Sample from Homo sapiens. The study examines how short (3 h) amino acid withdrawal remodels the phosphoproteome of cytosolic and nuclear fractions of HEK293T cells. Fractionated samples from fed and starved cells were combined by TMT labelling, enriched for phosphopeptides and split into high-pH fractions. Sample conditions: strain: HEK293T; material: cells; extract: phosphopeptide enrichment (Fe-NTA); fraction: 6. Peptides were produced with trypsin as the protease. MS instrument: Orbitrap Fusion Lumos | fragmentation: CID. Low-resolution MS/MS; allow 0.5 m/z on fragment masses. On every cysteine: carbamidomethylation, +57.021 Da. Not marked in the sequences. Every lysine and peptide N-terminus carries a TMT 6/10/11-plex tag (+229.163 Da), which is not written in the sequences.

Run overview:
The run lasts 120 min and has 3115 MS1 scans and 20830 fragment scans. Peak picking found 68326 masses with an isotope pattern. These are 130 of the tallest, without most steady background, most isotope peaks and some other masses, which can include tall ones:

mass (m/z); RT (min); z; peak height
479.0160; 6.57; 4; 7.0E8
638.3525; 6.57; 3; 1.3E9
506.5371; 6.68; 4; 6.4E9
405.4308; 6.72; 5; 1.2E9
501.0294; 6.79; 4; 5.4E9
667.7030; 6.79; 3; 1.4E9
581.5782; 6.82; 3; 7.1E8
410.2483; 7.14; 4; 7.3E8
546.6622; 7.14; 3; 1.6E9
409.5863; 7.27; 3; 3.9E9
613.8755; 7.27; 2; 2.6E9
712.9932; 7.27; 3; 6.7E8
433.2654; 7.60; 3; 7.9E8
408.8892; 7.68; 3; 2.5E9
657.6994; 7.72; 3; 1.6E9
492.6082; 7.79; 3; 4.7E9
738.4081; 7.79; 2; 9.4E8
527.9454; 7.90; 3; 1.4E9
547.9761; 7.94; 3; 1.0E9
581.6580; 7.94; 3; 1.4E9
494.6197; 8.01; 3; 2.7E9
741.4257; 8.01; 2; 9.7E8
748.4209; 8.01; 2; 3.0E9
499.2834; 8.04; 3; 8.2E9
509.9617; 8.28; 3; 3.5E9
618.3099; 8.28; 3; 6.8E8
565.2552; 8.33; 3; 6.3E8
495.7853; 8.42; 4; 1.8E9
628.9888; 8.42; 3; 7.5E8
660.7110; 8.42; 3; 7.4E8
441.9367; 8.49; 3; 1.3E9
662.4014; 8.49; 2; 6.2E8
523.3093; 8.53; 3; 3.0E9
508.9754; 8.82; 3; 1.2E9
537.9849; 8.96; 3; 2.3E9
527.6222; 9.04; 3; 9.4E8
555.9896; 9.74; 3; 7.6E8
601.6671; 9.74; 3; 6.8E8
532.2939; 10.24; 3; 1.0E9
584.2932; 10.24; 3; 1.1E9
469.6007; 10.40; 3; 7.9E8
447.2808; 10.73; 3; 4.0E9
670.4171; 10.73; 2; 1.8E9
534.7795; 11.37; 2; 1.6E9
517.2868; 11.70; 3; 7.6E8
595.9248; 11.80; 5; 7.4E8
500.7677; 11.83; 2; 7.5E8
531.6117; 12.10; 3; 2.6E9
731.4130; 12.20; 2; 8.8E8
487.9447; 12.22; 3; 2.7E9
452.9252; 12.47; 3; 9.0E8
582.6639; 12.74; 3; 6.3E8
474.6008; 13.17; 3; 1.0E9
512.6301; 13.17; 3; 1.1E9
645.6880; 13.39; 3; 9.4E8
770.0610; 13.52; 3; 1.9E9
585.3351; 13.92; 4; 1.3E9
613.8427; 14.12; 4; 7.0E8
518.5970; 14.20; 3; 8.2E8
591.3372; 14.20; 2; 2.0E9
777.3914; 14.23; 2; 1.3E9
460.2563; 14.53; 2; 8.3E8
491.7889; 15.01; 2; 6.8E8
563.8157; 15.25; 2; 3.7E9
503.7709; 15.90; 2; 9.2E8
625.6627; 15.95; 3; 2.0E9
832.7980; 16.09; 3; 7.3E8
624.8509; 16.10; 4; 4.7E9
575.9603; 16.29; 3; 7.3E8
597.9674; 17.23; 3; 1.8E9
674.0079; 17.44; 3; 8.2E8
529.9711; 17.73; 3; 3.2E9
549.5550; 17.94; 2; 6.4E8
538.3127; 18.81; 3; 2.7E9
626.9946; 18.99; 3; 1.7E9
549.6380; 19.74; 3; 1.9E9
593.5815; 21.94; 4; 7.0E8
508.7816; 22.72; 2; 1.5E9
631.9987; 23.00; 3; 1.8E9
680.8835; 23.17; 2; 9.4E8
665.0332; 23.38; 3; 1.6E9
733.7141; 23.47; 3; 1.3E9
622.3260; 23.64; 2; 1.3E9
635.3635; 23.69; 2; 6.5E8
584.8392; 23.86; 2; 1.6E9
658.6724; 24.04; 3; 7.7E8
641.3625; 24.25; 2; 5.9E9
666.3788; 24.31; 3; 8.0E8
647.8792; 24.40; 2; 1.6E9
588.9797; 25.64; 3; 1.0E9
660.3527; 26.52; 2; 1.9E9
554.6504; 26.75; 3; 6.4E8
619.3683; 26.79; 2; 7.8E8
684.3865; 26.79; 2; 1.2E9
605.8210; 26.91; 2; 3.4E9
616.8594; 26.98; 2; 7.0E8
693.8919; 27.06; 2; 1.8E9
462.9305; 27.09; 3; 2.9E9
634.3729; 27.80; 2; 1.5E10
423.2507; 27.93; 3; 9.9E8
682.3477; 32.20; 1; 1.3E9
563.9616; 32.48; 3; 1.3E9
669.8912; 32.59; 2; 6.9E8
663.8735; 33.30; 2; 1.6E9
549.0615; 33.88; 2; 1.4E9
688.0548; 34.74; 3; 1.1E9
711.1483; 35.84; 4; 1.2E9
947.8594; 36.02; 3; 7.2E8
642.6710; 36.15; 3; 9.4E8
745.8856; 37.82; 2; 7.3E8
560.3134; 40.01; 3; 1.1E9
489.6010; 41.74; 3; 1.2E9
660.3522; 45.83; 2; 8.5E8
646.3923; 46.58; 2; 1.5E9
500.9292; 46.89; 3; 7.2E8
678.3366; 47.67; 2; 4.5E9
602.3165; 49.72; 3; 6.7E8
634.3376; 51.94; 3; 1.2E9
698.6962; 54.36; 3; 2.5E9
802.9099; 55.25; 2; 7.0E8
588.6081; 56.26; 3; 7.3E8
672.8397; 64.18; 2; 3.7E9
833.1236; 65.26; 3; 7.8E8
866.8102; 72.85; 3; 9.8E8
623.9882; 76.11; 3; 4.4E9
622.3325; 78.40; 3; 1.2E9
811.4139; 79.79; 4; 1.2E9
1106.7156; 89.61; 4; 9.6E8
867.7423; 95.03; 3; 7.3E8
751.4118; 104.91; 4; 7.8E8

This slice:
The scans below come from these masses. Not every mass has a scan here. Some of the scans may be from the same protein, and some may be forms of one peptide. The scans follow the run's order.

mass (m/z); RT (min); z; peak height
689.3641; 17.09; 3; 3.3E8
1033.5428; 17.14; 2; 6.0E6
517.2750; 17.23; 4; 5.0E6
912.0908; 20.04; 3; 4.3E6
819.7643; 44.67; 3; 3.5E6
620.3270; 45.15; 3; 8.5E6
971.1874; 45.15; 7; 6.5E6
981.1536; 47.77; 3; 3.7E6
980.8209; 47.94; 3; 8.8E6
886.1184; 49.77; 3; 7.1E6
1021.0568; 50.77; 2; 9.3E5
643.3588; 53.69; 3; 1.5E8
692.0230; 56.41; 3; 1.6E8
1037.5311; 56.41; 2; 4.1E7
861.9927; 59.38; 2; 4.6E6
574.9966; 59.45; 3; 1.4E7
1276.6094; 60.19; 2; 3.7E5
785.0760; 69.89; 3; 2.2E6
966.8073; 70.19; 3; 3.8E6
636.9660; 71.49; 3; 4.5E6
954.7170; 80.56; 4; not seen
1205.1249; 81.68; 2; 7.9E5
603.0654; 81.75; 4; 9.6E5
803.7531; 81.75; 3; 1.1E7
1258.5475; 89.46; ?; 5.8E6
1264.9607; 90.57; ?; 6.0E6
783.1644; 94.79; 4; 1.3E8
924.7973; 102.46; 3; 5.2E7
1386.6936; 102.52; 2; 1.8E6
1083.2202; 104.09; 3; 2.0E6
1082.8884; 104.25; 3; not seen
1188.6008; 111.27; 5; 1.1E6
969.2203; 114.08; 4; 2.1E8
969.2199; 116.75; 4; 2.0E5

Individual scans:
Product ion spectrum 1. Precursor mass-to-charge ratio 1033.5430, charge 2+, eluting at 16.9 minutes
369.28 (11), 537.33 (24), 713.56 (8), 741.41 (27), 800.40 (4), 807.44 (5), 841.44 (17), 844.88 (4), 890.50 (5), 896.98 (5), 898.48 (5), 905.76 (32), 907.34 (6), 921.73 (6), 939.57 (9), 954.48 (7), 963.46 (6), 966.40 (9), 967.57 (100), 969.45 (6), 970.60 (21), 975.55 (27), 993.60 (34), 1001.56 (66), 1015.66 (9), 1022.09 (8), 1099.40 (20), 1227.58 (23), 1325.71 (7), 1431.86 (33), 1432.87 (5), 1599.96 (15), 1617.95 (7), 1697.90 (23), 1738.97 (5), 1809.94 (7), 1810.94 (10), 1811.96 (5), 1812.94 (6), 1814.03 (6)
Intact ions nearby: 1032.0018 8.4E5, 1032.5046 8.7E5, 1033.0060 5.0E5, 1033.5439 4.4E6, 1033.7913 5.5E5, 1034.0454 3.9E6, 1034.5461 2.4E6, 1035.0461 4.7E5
Explained peaks: 369.28 is y_3 | 537.33 is y_5 | 713.56 is a_3 | 741.41 is b_3 | 800.40 is b_13-H3PO4++ | 807.44 is y_9-H3PO4 | 841.44 is y_15-H3PO4++ | 890.50 is y_15++ | 905.76 is y_9 | 939.57 is a_5 | 967.57 is b_5 | 1001.56 is y_11-H3PO4 | 1099.40 is y_11 | 1227.58 is y_13-H3PO4 | 1325.71 is y_13 | 1431.86 is b_11-H3PO4 | 1432.87 is b_11-H3PO4 iso1 | 1599.96 is b_13-H3PO4 | 1697.90 is b_13
Best hit: GPKPEPPGSGS[+79.9663]PAPPR
Confidence: 85%
Also possible: GPKPEPPGS[+79.9663]GSPAPPR [5%]
Positional isomers that this scan does not fully resolve.
From: G patch domain-containing protein 8 (GPATCH8, Q9UKJ3)

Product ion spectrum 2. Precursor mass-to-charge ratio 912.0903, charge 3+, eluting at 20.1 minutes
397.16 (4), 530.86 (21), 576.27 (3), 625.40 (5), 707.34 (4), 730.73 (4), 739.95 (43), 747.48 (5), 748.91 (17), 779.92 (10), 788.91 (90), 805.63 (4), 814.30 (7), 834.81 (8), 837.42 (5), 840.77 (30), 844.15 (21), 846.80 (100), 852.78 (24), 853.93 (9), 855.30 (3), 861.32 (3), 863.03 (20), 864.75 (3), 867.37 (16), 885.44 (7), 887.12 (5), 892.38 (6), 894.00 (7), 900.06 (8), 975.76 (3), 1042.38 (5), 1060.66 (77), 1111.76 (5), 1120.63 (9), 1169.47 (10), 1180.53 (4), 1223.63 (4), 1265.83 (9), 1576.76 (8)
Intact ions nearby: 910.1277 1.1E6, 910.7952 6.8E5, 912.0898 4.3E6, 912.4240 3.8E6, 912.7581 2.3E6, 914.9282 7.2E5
Explained peaks: 397.16 is b_1 | 530.86 is y_9++ | 576.27 is b_9-H3PO4++ | 707.34 is b_5-H3PO4 | 788.91 is b_12-H3PO4++ | 837.42 is b_13-H3PO4++ | 892.38 is b_6 | 1060.66 is y_9 | 1120.63 is y_20-H3PO4++ | 1169.47 is y_20++ | 1223.63 is y_10-H2O | 1576.76 is b_12-H3PO4
Best hit: S[+79.9663]PSHSSSNRPFT[+79.9663]PPTSTGGSK
Confidence: 80%
Also possible: n/a
From: Mediator of RNA polymerase II transcription subunit 1 (MED1, Q15648), if the peptide is right

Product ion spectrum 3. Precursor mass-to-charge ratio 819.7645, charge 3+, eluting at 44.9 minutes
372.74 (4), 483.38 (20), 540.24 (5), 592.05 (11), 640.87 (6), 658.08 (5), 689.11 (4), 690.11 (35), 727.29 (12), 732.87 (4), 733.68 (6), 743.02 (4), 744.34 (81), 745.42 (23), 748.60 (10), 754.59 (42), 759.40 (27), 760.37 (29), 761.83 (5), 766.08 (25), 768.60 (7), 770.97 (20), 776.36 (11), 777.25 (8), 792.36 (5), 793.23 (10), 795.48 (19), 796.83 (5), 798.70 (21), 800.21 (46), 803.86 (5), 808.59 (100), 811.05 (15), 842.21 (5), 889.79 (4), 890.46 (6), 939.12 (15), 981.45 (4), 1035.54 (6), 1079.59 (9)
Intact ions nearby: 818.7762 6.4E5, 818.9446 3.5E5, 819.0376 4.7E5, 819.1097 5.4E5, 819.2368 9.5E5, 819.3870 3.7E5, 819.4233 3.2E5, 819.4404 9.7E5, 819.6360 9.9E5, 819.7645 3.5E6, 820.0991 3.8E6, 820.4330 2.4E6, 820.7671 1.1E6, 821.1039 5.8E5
Explained peaks: 372.74 is y_5++ | 483.38 is b_3-H3PO4 | 540.24 is y_8++ | 592.05 is b_6++ | 640.87 is b_8-H3PO4++ | 690.11 is b_8++ | 727.29 is b_5-H3PO4 or y_5-NH3 | 744.34 is y_5 | 745.42 is y_5 iso1 | 808.59 is b_11-H3PO4++ | 939.12 is y_13++ | 981.45 is y_8-H3PO4 | 1079.59 is y_8
Best hit: LAS[+79.9663]PM[+15.9949]KPVPGT[+79.9663]PPSSK
Confidence: 90%
Also possible: n/a
From: Mediator of RNA polymerase II transcription subunit 1 (MED1, Q15648)

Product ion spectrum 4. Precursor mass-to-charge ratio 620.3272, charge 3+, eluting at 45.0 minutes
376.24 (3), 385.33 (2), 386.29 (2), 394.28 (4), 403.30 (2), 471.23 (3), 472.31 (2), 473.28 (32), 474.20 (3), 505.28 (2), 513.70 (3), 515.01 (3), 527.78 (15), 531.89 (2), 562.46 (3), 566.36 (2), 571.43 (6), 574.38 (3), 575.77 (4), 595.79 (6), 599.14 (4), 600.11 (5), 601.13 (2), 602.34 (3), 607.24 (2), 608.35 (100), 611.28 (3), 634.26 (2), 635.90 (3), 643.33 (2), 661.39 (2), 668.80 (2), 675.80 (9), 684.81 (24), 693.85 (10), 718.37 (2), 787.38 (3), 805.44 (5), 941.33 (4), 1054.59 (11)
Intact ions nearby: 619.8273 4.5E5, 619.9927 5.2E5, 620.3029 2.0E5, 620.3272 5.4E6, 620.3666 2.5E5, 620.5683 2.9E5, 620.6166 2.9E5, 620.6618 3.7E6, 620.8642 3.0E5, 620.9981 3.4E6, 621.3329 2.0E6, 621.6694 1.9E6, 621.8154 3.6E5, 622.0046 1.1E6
Explained peaks: 376.24 is y_1 | 403.30 is y_6++ | 471.23 is b_6++ | 473.28 is y_2 | 474.20 is y_2 iso1 | 527.78 is b_7++ | 571.43 is b_8++ | 574.38 is y_3 | 634.26 is b_10-H2O++ | 661.39 is y_4 | 684.81 is b_11-H2O++ | 693.85 is b_11++ or b_12-H3PO4++ | 718.37 is y_5 | 805.44 is y_6 | 941.33 is b_6 | 1054.59 is b_7
Best hit: NYGS[+79.9663]PLISGSTPK
Confidence: 55%
Also possible: NY[+79.9663]GSPLISGSTPK [40%]
Positional isomers that this scan does not fully resolve.
From: Mediator of RNA polymerase II transcription subunit 1 (MED1, Q15648)

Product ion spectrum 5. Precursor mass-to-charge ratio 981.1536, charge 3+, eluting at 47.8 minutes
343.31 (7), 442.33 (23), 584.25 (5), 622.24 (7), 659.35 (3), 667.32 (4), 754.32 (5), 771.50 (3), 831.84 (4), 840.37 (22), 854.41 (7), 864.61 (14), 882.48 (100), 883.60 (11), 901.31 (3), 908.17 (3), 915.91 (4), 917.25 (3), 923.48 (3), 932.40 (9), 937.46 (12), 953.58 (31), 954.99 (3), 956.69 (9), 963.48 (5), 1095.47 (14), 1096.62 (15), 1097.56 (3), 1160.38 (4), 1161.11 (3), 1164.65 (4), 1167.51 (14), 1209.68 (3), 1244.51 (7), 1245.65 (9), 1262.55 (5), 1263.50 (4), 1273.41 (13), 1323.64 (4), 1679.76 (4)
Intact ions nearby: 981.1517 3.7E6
Explained peaks: 622.24 is b_3 | 659.35 is y_6 | 840.37 is y_16++ | 1095.47 is y_10 | 1160.38 is y_22++ | 1164.65 is b_9-H3PO4 | 1244.51 is b_9-H2O | 1245.65 is b_9-NH3 | 1262.55 is b_9 | 1263.50 is b_9 iso1
Best hit: S[+79.9663]PQPQNTSLPMQGVAPTTHTIAQAR at M+1
Confidence: 50%
Also possible: SPQPQNTS[+79.9663]LPMQGVAPTTHTIAQ[+0.9840]AR [5%]
From: INO80 complex subunit D (INO80D, Q53TQ3), if the peptide is right

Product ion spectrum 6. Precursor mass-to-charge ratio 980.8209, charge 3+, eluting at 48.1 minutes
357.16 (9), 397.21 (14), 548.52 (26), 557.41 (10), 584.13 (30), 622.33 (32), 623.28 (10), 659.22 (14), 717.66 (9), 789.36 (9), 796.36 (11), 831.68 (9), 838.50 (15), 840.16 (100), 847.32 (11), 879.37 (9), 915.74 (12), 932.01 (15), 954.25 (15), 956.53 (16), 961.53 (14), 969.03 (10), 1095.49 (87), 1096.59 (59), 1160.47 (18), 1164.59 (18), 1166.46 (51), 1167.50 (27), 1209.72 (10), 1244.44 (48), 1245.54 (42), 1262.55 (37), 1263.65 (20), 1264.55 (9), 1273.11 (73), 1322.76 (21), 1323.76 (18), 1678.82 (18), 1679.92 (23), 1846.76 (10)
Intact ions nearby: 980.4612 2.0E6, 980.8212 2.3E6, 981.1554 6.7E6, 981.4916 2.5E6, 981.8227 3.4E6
Explained peaks: 357.16 is y_3-NH3 | 397.21 is b_1 | 548.52 is y_10++ | 584.13 is y_11++ | 622.33 is b_3 | 623.28 is b_3 iso1 | 659.22 is y_6 | 789.36 is b_13-H3PO4++ | 796.36 is y_7 | 838.50 is b_13++ | 840.16 is y_16++ | 847.32 is b_5 | 961.53 is b_6 | 1095.49 is y_10 | 1096.59 is y_10 iso1 | 1160.47 is y_22++ | 1164.59 is b_9-H3PO4 | 1166.46 is y_11 | 1167.50 is y_11 iso1 | 1244.44 is b_9-H2O | 1245.54 is b_9-H2O iso1 | 1262.55 is b_9 | 1263.65 is b_9 iso1 | 1273.11 is y_24++ | 1322.76 is y_13 | 1323.76 is y_13 iso1 | 1678.82 is y_16
Best hit: S[+79.9663]PQPQNTSLPMQGVAPTTHTIAQAR
Confidence: 90%
Also possible: n/a
From: INO80 complex subunit D (INO80D, Q53TQ3)

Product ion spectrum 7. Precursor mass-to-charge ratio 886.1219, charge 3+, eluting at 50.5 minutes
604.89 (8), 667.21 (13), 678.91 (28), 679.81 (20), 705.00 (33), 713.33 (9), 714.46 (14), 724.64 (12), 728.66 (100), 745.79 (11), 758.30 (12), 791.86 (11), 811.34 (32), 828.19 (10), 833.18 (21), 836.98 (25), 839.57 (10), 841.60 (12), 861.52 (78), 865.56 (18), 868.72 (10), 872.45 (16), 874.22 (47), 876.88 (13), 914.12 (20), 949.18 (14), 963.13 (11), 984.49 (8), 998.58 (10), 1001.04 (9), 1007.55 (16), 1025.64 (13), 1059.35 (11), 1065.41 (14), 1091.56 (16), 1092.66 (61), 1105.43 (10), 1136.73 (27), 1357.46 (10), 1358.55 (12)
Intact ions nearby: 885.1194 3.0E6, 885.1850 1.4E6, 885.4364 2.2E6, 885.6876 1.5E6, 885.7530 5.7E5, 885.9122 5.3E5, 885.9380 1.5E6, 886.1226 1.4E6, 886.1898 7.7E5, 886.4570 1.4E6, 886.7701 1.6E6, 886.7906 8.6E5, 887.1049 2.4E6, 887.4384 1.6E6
Explained peaks: 604.89 is b_9++ | 714.46 is y_5 | 811.34 is y_6 | 874.22 is b_15-H3PO4++ | 949.18 is y_17-H3PO4++ or y_16++ | 963.13 is b_16-H2O++ | 984.49 is y_18-H3PO4++
Best hit: DFVAPHLAQPTGSQS[+79.9663]PPPGSK
Confidence: 85%
Also possible: n/a
From: FAST kinase domain-containing protein 4 (TBRG4, Q969Z0)

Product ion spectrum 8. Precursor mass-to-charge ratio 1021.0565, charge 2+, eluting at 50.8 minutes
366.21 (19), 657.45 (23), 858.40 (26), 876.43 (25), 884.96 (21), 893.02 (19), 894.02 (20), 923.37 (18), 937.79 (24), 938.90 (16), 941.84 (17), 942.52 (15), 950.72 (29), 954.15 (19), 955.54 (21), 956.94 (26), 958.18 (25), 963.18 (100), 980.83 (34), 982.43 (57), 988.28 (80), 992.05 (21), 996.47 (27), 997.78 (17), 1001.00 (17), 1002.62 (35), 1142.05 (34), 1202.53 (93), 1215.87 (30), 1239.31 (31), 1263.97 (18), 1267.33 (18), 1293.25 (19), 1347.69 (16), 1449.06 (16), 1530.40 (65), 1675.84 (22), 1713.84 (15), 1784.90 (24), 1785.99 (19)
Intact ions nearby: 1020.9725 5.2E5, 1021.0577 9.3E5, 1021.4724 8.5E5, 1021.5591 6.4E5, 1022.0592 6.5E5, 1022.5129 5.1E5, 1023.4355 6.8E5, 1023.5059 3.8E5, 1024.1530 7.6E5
Explained peaks: 858.40 is y_8 | 884.96 is b_13-H3PO4++ | 1215.87 is y_9
Best hit: S[+79.9663]NSVEKPVSSILSR
Confidence: 30%
Also possible: SNS[+79.9663]VEKPVSSILSR [25%]
Positional isomers that this scan does not fully resolve.
From: Ena/VASP-like protein (EVL, Q9UI08), if the peptide is right

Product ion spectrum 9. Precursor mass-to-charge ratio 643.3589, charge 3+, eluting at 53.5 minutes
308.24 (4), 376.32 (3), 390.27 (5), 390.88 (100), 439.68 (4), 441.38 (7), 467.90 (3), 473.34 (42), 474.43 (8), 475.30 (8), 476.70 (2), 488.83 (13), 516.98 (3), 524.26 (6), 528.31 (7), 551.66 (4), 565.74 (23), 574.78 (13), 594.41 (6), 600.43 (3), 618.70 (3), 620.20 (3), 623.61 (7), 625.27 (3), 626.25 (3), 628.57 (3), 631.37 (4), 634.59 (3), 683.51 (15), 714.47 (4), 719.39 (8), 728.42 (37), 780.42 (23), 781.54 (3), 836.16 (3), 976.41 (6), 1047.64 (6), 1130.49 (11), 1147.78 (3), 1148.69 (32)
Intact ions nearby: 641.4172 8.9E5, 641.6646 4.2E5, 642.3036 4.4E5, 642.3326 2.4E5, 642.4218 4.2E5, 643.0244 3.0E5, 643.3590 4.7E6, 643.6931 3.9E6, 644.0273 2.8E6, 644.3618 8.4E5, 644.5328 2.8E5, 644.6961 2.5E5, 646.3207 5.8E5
Explained peaks: 376.32 is y_1 | 390.88 is y_5++ | 441.38 is y_6++ | 473.34 is y_2 | 474.43 is y_2 iso1 | 475.30 is b_8-H3PO4++ | 488.83 is b_7++ | 524.26 is b_8++ | 528.31 is b_3-H3PO4 | 565.74 is b_9-H2O++ | 574.78 is b_9++ or b_10-H3PO4++ | 625.27 is b_4-H3PO4 | 626.25 is b_3 | 683.51 is y_4 | 719.39 is b_12-H2O++ | 728.42 is b_12++ | 780.42 is y_5 | 781.54 is y_5 iso1 | 976.41 is b_7 | 1047.64 is b_8 | 1130.49 is b_9-H2O | 1147.78 is b_10-H3PO4 | 1148.69 is b_9
Best hit: SQT[+79.9663]PPGVATPPIPK
Confidence: 75%
Also possible: S[+79.9663]QTPPGVATPPIPK [25%]
Positional isomers that this scan does not fully resolve.
From: Mediator of RNA polymerase II transcription subunit 1 (MED1, Q15648)

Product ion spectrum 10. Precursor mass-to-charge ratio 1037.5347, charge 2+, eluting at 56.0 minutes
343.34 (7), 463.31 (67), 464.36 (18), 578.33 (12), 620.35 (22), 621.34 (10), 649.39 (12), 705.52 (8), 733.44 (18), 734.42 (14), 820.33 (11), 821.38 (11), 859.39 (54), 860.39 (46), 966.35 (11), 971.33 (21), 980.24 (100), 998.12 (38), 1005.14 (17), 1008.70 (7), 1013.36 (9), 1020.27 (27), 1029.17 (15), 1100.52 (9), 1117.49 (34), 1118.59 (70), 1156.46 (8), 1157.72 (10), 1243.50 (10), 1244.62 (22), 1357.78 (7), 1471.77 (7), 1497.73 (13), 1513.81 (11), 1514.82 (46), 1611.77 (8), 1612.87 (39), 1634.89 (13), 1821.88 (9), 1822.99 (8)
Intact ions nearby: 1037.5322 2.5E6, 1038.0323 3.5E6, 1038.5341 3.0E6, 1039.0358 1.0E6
Explained peaks: 343.34 is b_1 | 463.31 is y_2 | 464.36 is y_2 iso1 | 578.33 is y_3 | 620.35 is b_3 | 621.34 is b_3 iso1 | 649.39 is y_4 | 705.52 is a_4 | 733.44 is b_4 | 820.33 is b_5 | 859.39 is y_6 or b_6-H2O | 1117.49 is b_9-H3PO4 | 1156.46 is y_10-H3PO4 | 1243.50 is y_11-H3PO4 | 1513.81 is b_13-H3PO4 | 1611.77 is b_13
Best hit: IYNISGNGS[+79.9663]PLADSK
Confidence: 95%
Also possible: n/a
From: Borealin (CDCA8, Q53HL2)

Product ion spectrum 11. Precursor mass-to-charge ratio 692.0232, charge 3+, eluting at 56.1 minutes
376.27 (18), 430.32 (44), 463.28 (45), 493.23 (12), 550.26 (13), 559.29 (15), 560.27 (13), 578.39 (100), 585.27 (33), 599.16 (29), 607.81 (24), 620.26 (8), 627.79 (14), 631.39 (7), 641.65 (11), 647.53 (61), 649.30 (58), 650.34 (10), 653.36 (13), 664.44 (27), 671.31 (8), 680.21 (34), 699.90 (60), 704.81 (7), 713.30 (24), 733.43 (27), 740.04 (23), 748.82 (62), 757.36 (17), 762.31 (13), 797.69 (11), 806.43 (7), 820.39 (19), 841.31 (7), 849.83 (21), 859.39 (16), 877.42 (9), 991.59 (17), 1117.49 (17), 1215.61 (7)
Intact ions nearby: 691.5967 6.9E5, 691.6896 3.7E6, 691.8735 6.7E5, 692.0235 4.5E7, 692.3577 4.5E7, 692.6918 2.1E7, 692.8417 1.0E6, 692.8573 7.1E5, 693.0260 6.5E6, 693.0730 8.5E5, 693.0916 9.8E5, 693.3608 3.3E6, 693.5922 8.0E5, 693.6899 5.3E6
Same neutral mass as scan 10, in a different charge state and at about the same time. Shared peaks include that scan's b_3, b_4, b_5, y_2, y_3 and y_4.
Explained peaks: 376.27 is y_1 | 430.32 is y_6++ | 463.28 is y_2 | 493.23 is y_8-H3PO4++ | 550.26 is y_9-H3PO4++ | 559.29 is b_9-H3PO4++ | 578.39 is y_3 | 599.16 is y_9++ or b_9-H2O++ | 607.81 is b_10-H3PO4++ | 620.26 is b_3 | 627.79 is y_10++ | 631.39 is y_4-H2O | 649.30 is y_4 | 650.34 is y_4 iso1 | 664.44 is b_11-H3PO4++ | 671.31 is y_11++ | 699.90 is b_12-H3PO4++ | 713.30 is b_11++ | 733.43 is b_4 | 740.04 is b_12-H2O++ | 748.82 is b_12++ | 757.36 is b_13-H3PO4++ | 762.31 is y_5 | 806.43 is b_13++ | 820.39 is b_5 | 849.83 is b_14++ | 859.39 is y_6 or b_6-H2O | 877.42 is b_6 | 991.59 is b_7 | 1117.49 is b_9-H3PO4 | 1215.61 is b_9
Best hit: IYNISGNGS[+79.9663]PLADSK
Confidence: 99%
Also possible: n/a
From: Borealin (CDCA8, Q53HL2)

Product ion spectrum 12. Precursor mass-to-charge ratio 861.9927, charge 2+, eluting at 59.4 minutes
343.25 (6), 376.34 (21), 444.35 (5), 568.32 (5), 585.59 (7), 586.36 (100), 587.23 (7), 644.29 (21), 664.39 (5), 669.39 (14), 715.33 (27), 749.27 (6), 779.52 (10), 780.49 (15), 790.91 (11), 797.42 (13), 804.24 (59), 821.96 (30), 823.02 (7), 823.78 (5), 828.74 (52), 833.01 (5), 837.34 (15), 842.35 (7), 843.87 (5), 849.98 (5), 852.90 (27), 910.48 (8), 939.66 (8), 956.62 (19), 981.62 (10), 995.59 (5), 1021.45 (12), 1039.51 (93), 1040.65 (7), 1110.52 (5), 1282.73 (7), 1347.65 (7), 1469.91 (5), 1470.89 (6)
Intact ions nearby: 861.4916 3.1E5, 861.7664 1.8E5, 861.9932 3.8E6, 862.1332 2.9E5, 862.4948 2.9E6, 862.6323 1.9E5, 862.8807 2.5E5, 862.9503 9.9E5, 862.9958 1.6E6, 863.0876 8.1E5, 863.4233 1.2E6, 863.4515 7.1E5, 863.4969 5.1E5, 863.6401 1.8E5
Explained peaks: 343.25 is b_1 | 376.34 is y_1 | 444.35 is b_2 | 568.32 is y_3-H2O | 586.36 is y_3 | 587.23 is y_3 iso1 | 644.29 is b_4 | 669.39 is y_4-H3PO4 | 715.33 is b_5 | 797.42 is y_5-H3PO4 | 828.74 is b_6 | 852.90 is precursor-H2O++ | 910.48 is y_6-H3PO4 | 939.66 is b_7-NH3 | 956.62 is b_7 | 981.62 is y_7-H3PO4 | 1039.51 is b_8-H3PO4 | 1040.65 is b_8-H3PO4 iso1 | 1110.52 is y_8-H3PO4 | 1282.73 is y_10-H3PO4 | 1347.65 is b_10
Best hit: LTAEAIQT[+79.9663]PLK
Confidence: 99%
Also possible: n/a
From: Borealin (CDCA8, Q53HL2)

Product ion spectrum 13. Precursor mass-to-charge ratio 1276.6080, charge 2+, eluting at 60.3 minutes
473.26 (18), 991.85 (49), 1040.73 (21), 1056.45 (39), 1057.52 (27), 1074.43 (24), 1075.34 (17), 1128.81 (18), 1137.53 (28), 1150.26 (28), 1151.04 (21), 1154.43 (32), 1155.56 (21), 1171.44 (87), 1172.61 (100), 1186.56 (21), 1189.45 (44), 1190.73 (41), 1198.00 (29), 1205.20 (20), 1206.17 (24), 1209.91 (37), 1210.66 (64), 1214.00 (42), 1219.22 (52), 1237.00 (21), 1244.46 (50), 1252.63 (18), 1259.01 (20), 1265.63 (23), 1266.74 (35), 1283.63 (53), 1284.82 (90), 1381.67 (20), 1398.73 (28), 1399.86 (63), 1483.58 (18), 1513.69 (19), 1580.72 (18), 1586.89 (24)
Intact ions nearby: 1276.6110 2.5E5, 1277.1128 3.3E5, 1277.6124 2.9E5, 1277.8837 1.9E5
Explained peaks: 473.26 is b_3 | 991.85 is y_16-H3PO4++ | 1040.73 is y_16++ | 1056.45 is b_8-H3PO4 | 1057.52 is b_8-H3PO4 iso1 | 1137.53 is b_8-NH3 | 1154.43 is b_8 | 1155.56 is b_8 iso1 | 1171.44 is b_9-H3PO4 | 1265.63 is y_10-H2O | 1283.63 is y_10 | 1381.67 is y_11-NH3 | 1398.73 is y_11 | 1513.69 is y_12
Best hit: AGDRNS[+79.9663]EDDGVVMTFSSVK
Confidence: 55%
Also possible: n/a
From: Protein AATF (AATF, Q9NY61), if the peptide is right

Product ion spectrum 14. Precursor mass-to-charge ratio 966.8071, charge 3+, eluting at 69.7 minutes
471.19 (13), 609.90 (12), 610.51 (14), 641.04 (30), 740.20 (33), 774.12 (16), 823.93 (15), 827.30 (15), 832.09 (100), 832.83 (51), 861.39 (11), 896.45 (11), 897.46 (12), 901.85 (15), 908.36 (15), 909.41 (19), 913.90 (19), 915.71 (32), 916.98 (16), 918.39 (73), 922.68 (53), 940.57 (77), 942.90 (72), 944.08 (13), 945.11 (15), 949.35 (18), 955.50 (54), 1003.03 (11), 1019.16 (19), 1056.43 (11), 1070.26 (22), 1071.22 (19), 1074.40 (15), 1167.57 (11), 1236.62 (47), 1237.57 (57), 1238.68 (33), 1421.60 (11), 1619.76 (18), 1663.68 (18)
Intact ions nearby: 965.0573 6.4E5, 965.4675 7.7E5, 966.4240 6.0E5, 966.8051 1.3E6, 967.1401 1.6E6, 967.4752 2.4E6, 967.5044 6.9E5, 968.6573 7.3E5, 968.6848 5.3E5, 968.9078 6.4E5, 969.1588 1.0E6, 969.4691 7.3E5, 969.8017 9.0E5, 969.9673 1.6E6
Explained peaks: 471.19 is b_2 | 641.04 is y_12++ | 740.20 is y_14++ | 832.09 is y_16++ | 897.46 is b_6-H2O | 913.90 is y_17++ | 1056.43 is b_8-NH3 | 1070.26 is y_10 | 1074.40 is y_20++ | 1236.62 is b_9
Best hit: QLPPSYGTYPSPTPLGPGSTS[+79.9663]SLER
Confidence: 25%
Also possible: QLPPSYGTYPSPTPLGPGSTSS[+79.9663]LER [25%]; QLPPSYGTYPSPTPLGPGS[+79.9663]TSSLER [20%]; QLPPSYGTYPSPTPLGPGST[+79.9663]SSLER [15%]
Positional isomers that this scan does not fully resolve.
From: Apoptosis-stimulating of p53 protein 1 (PPP1R13B, Q96KQ4)

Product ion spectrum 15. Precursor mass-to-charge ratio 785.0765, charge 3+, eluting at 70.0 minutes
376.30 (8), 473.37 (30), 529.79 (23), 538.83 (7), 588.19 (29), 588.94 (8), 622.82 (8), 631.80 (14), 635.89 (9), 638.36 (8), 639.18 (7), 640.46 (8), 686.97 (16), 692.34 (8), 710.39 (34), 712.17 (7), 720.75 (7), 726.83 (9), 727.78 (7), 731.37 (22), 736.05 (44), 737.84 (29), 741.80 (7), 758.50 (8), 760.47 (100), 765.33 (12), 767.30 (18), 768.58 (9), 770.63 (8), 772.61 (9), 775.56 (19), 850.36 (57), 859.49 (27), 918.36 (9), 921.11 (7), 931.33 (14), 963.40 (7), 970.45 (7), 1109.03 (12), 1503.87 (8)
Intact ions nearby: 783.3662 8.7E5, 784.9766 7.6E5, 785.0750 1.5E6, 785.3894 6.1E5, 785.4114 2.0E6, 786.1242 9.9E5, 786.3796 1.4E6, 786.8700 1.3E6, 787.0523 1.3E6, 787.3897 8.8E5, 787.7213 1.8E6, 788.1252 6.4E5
Explained peaks: 376.30 is y_1 | 473.37 is y_2 | 529.79 is b_9-H2O++ | 538.83 is b_9++ | 588.19 is b_10++ | 622.82 is b_11-H2O++ | 631.80 is b_11++ | 640.46 is y_3 | 686.97 is b_12-H2O++ | 850.36 is y_5 | 918.36 is b_7 | 963.40 is y_6 | 970.45 is y_17-H3PO4++ | 1503.87 is b_13
Best hit: SCSSPAVSAVSQLPLS[+79.9663]PK
Confidence: 90%
Also possible: n/a
From: Little elongation complex subunit 1 (ICE1, Q9Y2F5)

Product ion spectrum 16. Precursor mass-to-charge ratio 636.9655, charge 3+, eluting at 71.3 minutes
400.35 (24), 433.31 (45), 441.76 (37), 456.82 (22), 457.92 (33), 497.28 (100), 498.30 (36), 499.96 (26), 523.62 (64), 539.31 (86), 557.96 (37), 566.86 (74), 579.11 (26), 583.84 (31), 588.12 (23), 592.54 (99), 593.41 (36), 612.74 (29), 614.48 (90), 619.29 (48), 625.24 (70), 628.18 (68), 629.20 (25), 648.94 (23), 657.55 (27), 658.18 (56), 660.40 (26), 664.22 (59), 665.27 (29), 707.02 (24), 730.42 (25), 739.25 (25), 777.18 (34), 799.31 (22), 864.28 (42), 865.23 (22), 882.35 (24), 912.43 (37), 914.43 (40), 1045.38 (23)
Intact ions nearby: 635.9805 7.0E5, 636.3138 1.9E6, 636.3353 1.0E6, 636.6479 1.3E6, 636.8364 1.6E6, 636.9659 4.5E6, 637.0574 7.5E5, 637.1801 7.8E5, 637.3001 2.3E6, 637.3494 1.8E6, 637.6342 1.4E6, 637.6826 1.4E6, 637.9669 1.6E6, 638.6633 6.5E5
Explained peaks: 400.35 is y_4 | 497.28 is y_5 | 523.62 is b_8++ | 566.86 is b_9++ | 614.48 is b_10-H2O++ | 660.40 is y_13-H2O++ | 664.22 is y_6 | 665.27 is y_6 iso1 | 707.02 is b_11++ | 777.18 is y_7 | 864.28 is y_8 | 865.23 is y_8 iso1 | 914.43 is b_7 | 1045.38 is b_8
Best hit: MPNGLDGMSLS[+79.9663]PPGAR
Confidence: 98%
Also possible: n/a
From: INO80 complex subunit D (INO80D, Q53TQ3)

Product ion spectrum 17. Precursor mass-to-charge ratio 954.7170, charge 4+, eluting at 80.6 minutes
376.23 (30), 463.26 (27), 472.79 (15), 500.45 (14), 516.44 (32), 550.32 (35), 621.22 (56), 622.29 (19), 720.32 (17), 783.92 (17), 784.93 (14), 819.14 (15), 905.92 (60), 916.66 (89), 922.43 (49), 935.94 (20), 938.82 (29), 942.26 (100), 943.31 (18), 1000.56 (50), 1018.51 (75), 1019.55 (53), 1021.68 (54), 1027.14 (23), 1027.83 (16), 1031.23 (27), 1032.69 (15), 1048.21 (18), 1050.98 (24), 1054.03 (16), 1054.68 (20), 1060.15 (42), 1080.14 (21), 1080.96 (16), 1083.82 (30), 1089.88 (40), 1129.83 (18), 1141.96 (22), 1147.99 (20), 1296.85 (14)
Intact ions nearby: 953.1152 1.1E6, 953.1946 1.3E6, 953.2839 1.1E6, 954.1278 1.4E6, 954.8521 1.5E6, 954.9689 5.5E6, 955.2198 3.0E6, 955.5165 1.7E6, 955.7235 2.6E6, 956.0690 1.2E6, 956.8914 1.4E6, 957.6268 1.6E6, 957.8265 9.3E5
Explained peaks: 376.23 is y_1 | 463.26 is y_2 | 516.44 is y_8++ | 550.32 is y_3 | 621.22 is y_4 | 622.29 is y_4 iso1 | 720.32 is y_5 | 916.66 is y_15++ | 1018.51 is b_8 | 1019.55 is b_8 iso1 | 1032.69 is b_18-H2O++ | 1050.98 is y_17++ | 1089.88 is b_19-H2O++ | 1129.83 is y_19++ | 1147.99 is b_20++
Best hit: TAESVTSLPSQNNGTTS[+79.9663]PDPFESQPLTVASSK
Confidence: 50%
Also possible: TAESVTSLPS[+79.9663]QNNGTTSPDPFESQPLTVASSK [10%]; TAESVTSLPSQNNGT[+79.9663]TSPDPFESQPLTVASSK [10%]; TAESVTSLPSQNNGTT[+79.9663]SPDPFESQPLTVASSK [5%]
Positional isomers that this scan does not fully resolve.
From: Isoform 2 of Epsin-2 (EPN2, O95208-2) (or a close relative), if the peptide is right

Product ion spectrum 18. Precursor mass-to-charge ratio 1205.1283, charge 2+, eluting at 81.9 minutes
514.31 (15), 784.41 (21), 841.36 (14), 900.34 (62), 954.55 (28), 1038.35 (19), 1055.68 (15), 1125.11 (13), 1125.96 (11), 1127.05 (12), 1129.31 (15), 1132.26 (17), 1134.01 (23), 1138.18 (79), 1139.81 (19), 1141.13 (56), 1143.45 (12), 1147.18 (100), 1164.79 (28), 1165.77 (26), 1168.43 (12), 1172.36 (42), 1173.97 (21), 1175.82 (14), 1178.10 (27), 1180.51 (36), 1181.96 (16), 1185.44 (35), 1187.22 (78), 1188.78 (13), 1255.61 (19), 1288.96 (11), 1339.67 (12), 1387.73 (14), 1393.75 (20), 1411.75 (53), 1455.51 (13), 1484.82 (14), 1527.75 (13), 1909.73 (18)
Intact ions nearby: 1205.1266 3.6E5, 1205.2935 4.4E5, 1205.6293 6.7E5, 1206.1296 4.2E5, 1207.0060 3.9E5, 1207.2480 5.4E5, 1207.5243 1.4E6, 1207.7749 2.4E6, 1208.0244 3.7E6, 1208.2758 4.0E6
Explained peaks: 514.31 is y_4 | 784.41 is b_6 | 841.36 is b_7 | 900.34 is y_8 | 954.55 is b_8 | 1055.68 is b_9 | 1143.45 is y_11-H3PO4 | 1168.43 is b_10 | 1255.61 is b_11 | 1411.75 is b_13-H3PO4 | 1455.51 is y_13 | 1527.75 is y_15-H3PO4
Best hit: TAPTALGITLSSS[+79.9663]PTSTPELR
Confidence: 70%
Also possible: TAPTALGITLSS[+79.9663]SPTSTPELR [10%]
Positional isomers that this scan does not fully resolve.
From: Multiple PDZ domain protein (MPDZ, O75970)

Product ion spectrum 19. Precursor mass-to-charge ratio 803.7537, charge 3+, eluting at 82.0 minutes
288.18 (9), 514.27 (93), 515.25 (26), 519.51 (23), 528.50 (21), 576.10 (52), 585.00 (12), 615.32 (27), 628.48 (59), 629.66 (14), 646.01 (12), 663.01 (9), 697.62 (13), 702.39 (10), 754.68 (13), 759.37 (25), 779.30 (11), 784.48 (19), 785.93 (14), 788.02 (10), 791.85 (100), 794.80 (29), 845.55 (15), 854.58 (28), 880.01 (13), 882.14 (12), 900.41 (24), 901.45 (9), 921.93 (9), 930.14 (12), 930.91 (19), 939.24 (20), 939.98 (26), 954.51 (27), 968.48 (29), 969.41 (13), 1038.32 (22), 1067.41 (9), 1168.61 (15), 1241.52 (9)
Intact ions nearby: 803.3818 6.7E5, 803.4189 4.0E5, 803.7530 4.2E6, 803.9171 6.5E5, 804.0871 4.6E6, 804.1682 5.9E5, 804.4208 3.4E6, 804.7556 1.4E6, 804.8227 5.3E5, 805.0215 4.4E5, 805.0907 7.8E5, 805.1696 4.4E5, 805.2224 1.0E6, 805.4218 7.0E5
Explained peaks: 288.18 is y_2 | 514.27 is y_4 | 515.25 is y_4 iso1 | 576.10 is b_10-H2O++ | 585.00 is b_10++ | 615.32 is y_5 | 628.48 is b_11++ | 663.01 is b_12-H2O++ | 702.39 is y_6 | 784.48 is b_6 | 845.55 is b_15-H2O++ | 854.58 is b_15++ | 900.41 is y_8 | 901.45 is y_8 iso1 | 954.51 is b_8 | 1067.41 is y_9 | 1168.61 is b_10 | 1241.52 is y_11
Best hit: TAPTALGITLSSS[+79.9663]PTSTPELR
Confidence: 85%
Also possible: TAPTALGITLSS[+79.9663]SPTSTPELR [10%]
Positional isomers that this scan does not fully resolve.
From: Multiple PDZ domain protein (MPDZ, O75970)

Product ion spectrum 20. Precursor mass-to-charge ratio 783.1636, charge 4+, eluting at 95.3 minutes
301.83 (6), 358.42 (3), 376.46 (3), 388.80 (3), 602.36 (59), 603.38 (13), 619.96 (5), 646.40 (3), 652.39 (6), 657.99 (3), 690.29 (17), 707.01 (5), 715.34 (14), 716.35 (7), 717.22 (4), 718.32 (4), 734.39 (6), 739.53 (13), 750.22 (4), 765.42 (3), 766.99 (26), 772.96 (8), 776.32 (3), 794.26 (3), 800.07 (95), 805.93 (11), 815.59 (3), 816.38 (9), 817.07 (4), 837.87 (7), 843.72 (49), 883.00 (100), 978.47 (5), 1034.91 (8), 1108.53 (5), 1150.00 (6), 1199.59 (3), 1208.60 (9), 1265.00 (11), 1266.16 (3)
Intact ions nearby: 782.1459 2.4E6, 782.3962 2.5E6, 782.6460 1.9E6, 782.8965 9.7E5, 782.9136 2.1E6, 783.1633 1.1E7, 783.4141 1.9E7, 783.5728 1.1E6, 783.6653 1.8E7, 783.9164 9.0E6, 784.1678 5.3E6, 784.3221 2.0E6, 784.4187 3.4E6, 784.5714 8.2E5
Explained peaks: 301.83 is y_3++ | 376.46 is y_1 | 602.36 is y_3 | 603.38 is y_3 iso1 | 652.39 is y_9++ | 715.34 is y_4 | 716.35 is y_4 iso1 | 805.93 is b_10-H2O++ | 816.38 is b_11-H3PO4++ or y_12++ | 1034.91 is b_14++ | 1208.60 is b_17++ | 1265.00 is b_18++
Best hit: KIEEAMDGS[+79.9663]ETPQLFTVLPEK
Confidence: 50%
Also possible: KIEEAMDGSET[+79.9663]PQLFTVLPEK [45%]
Positional isomers that this scan does not fully resolve.
From: Splicing factor 3B subunit 2 (SF3B2, Q13435)

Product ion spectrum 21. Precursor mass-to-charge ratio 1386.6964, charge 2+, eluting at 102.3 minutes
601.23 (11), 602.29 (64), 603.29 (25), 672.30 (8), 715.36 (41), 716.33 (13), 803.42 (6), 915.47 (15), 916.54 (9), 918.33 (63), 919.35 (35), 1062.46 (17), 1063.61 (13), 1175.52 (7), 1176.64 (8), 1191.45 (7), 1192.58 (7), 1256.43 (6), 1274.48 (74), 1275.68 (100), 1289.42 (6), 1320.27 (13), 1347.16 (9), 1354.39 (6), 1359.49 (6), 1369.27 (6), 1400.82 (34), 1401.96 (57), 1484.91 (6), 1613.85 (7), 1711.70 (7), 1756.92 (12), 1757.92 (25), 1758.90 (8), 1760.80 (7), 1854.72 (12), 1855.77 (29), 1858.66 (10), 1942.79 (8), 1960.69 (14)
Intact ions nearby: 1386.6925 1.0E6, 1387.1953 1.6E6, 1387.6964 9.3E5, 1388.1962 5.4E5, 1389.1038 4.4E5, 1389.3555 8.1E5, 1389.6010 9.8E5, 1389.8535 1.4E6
Explained peaks: 601.23 is b_3 | 602.29 is y_3 | 603.29 is y_3 iso1 | 672.30 is b_4 | 715.36 is y_4 | 716.33 is y_4 iso1 | 803.42 is b_5 | 915.47 is y_6 | 916.54 is y_6 iso1 | 918.33 is b_6 | 919.35 is b_6 iso1 | 1062.46 is b_8 or y_7 | 1175.52 is y_8 | 1191.45 is b_9 | 1274.48 is b_10-H3PO4 | 1354.39 is b_10-H2O | 1400.82 is y_10 | 1756.92 is y_14-H3PO4 | 1854.72 is y_14
Best hit: IEEAMDGSET[+79.9663]PQLFTVLPEK
Confidence: 85%
Also possible: IEEAMDGS[+79.9663]ETPQLFTVLPEK [10%]
Positional isomers that this scan does not fully resolve.
From: Splicing factor 3B subunit 2 (SF3B2, Q13435)

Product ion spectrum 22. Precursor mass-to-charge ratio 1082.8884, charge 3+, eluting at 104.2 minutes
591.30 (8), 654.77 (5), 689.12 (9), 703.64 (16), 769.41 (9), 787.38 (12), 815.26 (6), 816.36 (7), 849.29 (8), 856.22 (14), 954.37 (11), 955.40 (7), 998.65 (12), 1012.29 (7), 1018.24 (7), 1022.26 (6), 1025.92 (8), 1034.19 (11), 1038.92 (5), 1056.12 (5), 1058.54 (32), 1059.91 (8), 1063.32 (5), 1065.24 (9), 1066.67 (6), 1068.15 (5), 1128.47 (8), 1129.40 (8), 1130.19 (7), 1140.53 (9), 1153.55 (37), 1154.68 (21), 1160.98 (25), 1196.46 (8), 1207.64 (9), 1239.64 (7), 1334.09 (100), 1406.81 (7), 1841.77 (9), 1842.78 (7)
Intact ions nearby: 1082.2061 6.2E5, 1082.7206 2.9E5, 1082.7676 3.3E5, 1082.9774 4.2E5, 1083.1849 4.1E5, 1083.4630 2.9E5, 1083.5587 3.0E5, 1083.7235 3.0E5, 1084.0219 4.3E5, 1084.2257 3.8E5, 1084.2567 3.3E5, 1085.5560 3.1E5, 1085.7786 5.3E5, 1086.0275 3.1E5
Explained peaks: 591.30 is y_3 | 703.64 is y_10++ | 769.41 is b_5 | 787.38 is y_5 | 954.37 is y_6 | 955.40 is y_6 iso1 | 998.65 is y_16-H3PO4++ or y_15++ | 1153.55 is b_9 | 1154.68 is b_9 iso1 | 1196.46 is y_19++ | 1239.64 is y_20++ | 1841.77 is b_15 | 1842.78 is b_15 iso1
Best hit: DPLTLSPTVPETDMDPLLQS[+79.9663]PVSQK
Confidence: 90%
Also possible: n/a
From: Zinc finger protein 777 (ZNF777, Q9ULD5)

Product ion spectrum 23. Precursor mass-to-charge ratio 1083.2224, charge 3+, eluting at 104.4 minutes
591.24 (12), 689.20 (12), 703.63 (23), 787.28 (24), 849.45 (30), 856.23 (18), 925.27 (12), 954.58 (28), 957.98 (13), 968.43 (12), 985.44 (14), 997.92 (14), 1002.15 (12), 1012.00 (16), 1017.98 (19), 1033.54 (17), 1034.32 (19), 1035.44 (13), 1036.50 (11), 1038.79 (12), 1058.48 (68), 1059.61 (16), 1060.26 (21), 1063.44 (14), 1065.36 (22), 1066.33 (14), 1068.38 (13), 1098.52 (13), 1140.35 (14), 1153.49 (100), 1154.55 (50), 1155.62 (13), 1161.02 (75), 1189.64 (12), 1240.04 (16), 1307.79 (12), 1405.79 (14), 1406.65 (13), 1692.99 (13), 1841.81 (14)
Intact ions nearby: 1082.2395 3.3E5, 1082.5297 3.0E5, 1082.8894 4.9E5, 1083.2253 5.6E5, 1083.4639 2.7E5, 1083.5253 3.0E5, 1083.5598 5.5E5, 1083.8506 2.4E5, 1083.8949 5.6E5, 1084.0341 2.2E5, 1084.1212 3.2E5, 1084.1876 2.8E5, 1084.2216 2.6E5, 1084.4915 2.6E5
Explained peaks: 591.24 is y_3 | 787.28 is y_5 | 856.23 is b_6 | 954.58 is y_6 | 1065.36 is y_7-NH3 | 1066.33 is y_7-NH3 iso1 | 1098.52 is y_18-H3PO4++ | 1153.49 is b_9 | 1154.55 is b_9 iso1 | 1240.04 is y_20++ | 1307.79 is y_10-H3PO4 | 1405.79 is y_10 | 1406.65 is y_10 iso1 | 1841.81 is b_15
Best hit: DPLTLSPTVPETDMDPLLQS[+79.9663]PVSQK at M+1
Confidence: 85%
Also possible: n/a
From: Zinc finger protein 777 (ZNF777, Q9ULD5)

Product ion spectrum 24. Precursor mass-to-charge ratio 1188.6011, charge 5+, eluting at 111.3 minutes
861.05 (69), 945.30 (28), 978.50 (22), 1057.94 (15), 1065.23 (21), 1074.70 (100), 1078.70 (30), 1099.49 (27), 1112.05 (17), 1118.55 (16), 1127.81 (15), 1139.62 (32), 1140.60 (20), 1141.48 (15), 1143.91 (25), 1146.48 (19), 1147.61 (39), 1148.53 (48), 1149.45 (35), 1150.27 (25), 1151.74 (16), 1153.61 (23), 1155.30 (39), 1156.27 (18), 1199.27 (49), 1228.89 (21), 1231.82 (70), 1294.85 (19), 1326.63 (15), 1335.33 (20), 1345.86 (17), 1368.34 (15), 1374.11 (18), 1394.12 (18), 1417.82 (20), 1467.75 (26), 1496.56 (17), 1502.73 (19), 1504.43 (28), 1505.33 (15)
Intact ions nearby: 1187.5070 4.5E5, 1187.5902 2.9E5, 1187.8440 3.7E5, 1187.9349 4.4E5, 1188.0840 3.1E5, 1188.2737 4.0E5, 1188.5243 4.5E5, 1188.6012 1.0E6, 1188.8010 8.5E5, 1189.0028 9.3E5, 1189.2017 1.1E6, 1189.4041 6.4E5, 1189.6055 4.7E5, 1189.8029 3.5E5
Explained peaks: no assignments
Best hit: no confident match

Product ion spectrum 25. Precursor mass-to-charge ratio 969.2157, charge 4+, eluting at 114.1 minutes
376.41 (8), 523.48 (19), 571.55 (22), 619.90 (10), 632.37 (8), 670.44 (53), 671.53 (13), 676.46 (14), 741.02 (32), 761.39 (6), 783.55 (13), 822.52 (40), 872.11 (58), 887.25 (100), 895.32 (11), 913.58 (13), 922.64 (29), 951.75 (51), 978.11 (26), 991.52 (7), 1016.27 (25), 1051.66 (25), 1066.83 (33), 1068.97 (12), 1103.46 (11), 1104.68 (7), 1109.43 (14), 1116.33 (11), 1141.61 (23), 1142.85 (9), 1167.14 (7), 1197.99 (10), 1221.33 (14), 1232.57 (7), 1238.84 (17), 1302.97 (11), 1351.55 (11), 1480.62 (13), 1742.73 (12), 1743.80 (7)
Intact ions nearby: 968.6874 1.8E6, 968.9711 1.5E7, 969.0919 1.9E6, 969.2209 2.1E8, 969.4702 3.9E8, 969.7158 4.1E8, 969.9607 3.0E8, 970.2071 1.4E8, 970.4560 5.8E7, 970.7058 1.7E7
Explained peaks: 376.41 is y_1 | 523.48 is y_2 | 571.55 is y_7++ | 619.90 is b_10++ | 670.44 is y_3 | 671.53 is y_3 iso1 | 676.46 is b_11++ | 741.02 is b_12++ | 783.55 is y_4 | 822.52 is b_13++ | 872.11 is b_14++ | 887.25 is y_12++ | 895.32 is b_7 | 913.58 is y_5-NH3 or b_15-H2O++ | 922.64 is b_15++ | 951.75 is y_13++ | 978.11 is b_16-H2O++ | 1016.27 is y_14++ | 1051.66 is b_17++ | 1066.83 is y_15++ | 1109.43 is b_9 | 1116.33 is y_16++ | 1141.61 is y_7 | 1197.99 is y_17++ | 1221.33 is b_20++ | 1302.97 is b_21++ | 1351.55 is b_11 | 1480.62 is b_12 | 1742.73 is b_14 | 1743.80 is b_14 iso1
Best hit: GSDS[+79.9663]PAADVEIEYVTEEPEIYEPNFIFFK
Confidence: 80%
Also possible: GS[+79.9663]DSPAADVEIEYVTEEPEIYEPNFIFFK [15%]
Positional isomers that this scan does not fully resolve.
From: Splicing factor 3B subunit 2 (SF3B2, Q13435)

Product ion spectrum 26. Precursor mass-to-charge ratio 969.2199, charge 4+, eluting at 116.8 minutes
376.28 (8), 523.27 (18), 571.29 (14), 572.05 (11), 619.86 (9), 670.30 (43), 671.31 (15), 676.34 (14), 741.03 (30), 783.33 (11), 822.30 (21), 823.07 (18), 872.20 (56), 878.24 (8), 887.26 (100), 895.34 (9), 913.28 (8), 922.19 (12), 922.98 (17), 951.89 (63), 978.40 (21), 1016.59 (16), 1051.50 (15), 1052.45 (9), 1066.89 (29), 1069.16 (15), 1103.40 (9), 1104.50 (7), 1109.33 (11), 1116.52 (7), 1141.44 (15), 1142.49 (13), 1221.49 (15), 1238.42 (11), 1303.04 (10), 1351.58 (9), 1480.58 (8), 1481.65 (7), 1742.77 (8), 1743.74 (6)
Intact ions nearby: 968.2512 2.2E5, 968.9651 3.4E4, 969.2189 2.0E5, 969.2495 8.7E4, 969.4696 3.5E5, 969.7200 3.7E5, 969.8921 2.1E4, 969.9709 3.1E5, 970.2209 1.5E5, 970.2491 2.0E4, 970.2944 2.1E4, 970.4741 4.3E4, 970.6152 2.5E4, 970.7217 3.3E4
Explained peaks: 376.28 is y_1 | 523.27 is y_2 | 571.29 is y_7++ | 619.86 is b_10++ | 670.30 is y_3 | 671.31 is y_3 iso1 | 676.34 is b_11++ | 741.03 is b_12++ | 783.33 is y_4 | 822.30 is b_13++ | 872.20 is b_14++ | 878.24 is b_7-NH3 | 887.26 is y_12++ | 895.34 is b_7 | 913.28 is b_15-H2O++ | 922.19 is b_15++ | 951.89 is y_13++ | 978.40 is b_16-H2O++ or b_16-NH3++ | 1051.50 is b_17++ | 1066.89 is y_15++ | 1109.33 is b_9 | 1116.52 is y_16++ | 1141.44 is y_7 | 1221.49 is b_20++ | 1238.42 is b_10 | 1303.04 is b_21++ | 1351.58 is b_11 | 1480.58 is b_12 | 1481.65 is b_12 iso1 | 1742.77 is b_14 | 1743.74 is b_14 iso1
Best hit: GSDS[+79.9663]PAADVEIEYVTEEPEIYEPNFIFFK
Confidence: 75%
Also possible: GS[+79.9663]DSPAADVEIEYVTEEPEIYEPNFIFFK [15%]
Positional isomers that this scan does not fully resolve.
From: Splicing factor 3B subunit 2 (SF3B2, Q13435)

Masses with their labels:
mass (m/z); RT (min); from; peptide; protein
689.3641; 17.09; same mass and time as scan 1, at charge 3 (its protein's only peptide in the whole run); GPKPEPPGSGS[+79.9663]PAPPR (site uncertain); GPATCH8 (rests on one peptide)
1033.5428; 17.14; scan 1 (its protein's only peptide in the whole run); GPKPEPPGSGS[+79.9663]PAPPR (site uncertain); GPATCH8 (rests on one peptide)
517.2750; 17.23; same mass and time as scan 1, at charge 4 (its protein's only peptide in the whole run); GPKPEPPGSGS[+79.9663]PAPPR (site uncertain); GPATCH8 (rests on one peptide)
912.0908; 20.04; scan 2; S[+79.9663]PSHSSSNRPFT[+79.9663]PPTSTGGSK (uncertain); MED1, if the peptide is right
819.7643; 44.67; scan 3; LAS[+79.9663]PM[+15.9949]KPVPGT[+79.9663]PPSSK; MED1
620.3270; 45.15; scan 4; NYGS[+79.9663]PLISGSTPK (site uncertain); MED1
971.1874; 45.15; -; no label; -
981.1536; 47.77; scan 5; S[+79.9663]PQPQNTSLPMQGVAPTTHTIAQAR at M+1 (uncertain); INO80D, if the peptide is right
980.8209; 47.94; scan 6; S[+79.9663]PQPQNTSLPMQGVAPTTHTIAQAR; INO80D
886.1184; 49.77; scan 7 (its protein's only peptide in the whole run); DFVAPHLAQPTGSQS[+79.9663]PPPGSK; TBRG4 (rests on one peptide)
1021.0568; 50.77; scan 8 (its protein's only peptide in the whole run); S[+79.9663]NSVEKPVSSILSR (only a guess); EVL, if the peptide is right (rests on one peptide)
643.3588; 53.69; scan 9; SQT[+79.9663]PPGVATPPIPK (site uncertain); MED1
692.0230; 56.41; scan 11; IYNISGNGS[+79.9663]PLADSK; CDCA8
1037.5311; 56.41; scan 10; IYNISGNGS[+79.9663]PLADSK; CDCA8
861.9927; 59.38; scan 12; LTAEAIQT[+79.9663]PLK; CDCA8
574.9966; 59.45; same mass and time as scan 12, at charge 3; LTAEAIQT[+79.9663]PLK; CDCA8
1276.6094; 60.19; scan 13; AGDRNS[+79.9663]EDDGVVMTFSSVK (uncertain); AATF, if the peptide is right
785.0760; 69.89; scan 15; SCSSPAVSAVSQLPLS[+79.9663]PK; ICE1
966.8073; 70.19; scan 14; QLPPSYGTYPSPTPLGPGSTS[+79.9663]SLER (site uncertain); PPP1R13B
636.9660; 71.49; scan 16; MPNGLDGMSLS[+79.9663]PPGAR; INO80D
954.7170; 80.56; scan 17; TAESVTSLPSQNNGTTS[+79.9663]PDPFESQPLTVASSK (uncertain); EPN2 (or a close relative), if the peptide is right
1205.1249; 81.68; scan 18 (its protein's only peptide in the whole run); TAPTALGITLSSS[+79.9663]PTSTPELR (site uncertain); MPDZ (rests on one peptide)
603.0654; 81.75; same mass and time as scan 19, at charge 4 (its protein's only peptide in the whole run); TAPTALGITLSSS[+79.9663]PTSTPELR (site uncertain); MPDZ (rests on one peptide)
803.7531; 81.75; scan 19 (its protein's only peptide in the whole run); TAPTALGITLSSS[+79.9663]PTSTPELR (site uncertain); MPDZ (rests on one peptide)
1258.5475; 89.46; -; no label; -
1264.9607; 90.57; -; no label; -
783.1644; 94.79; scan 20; KIEEAMDGS[+79.9663]ETPQLFTVLPEK (site uncertain); SF3B2
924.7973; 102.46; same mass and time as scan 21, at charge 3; IEEAMDGSET[+79.9663]PQLFTVLPEK (site uncertain); SF3B2
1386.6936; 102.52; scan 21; IEEAMDGSET[+79.9663]PQLFTVLPEK (site uncertain); SF3B2
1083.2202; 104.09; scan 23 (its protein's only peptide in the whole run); DPLTLSPTVPETDMDPLLQS[+79.9663]PVSQK at M+1; ZNF777 (rests on one peptide)
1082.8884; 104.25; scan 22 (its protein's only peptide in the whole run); DPLTLSPTVPETDMDPLLQS[+79.9663]PVSQK; ZNF777 (rests on one peptide)
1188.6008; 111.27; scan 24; no label; -
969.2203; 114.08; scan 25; GSDS[+79.9663]PAADVEIEYVTEEPEIYEPNFIFFK (site uncertain); SF3B2
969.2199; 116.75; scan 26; GSDS[+79.9663]PAADVEIEYVTEEPEIYEPNFIFFK (site uncertain); SF3B2

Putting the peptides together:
- Scans 3, 4 and 9: 3 peptides of Mediator of RNA polymerase II transcription subunit 1 (MED1, Q15648). These scans cover residues 1049-1062, 1205-1220 and 1430-1442 of its 1581 residues. Scan 2 may belong here too.
- Scans 6 and 16: 2 peptides of INO80 complex subunit D (INO80D, Q53TQ3). These scans cover residues 122-137 and 232-256 of its 1027 residues. Scan 5 may belong here too.
- Scans 10, 11 and 12: 2 peptides of Borealin (CDCA8, Q53HL2). These scans cover residues 99-109 and 211-225 of its 280 residues.
- Scans 20, 21, 25 and 26: 3 peptides of Splicing factor 3B subunit 2 (SF3B2, Q13435). These scans cover residues 359-387 and 770-790 of its 895 residues.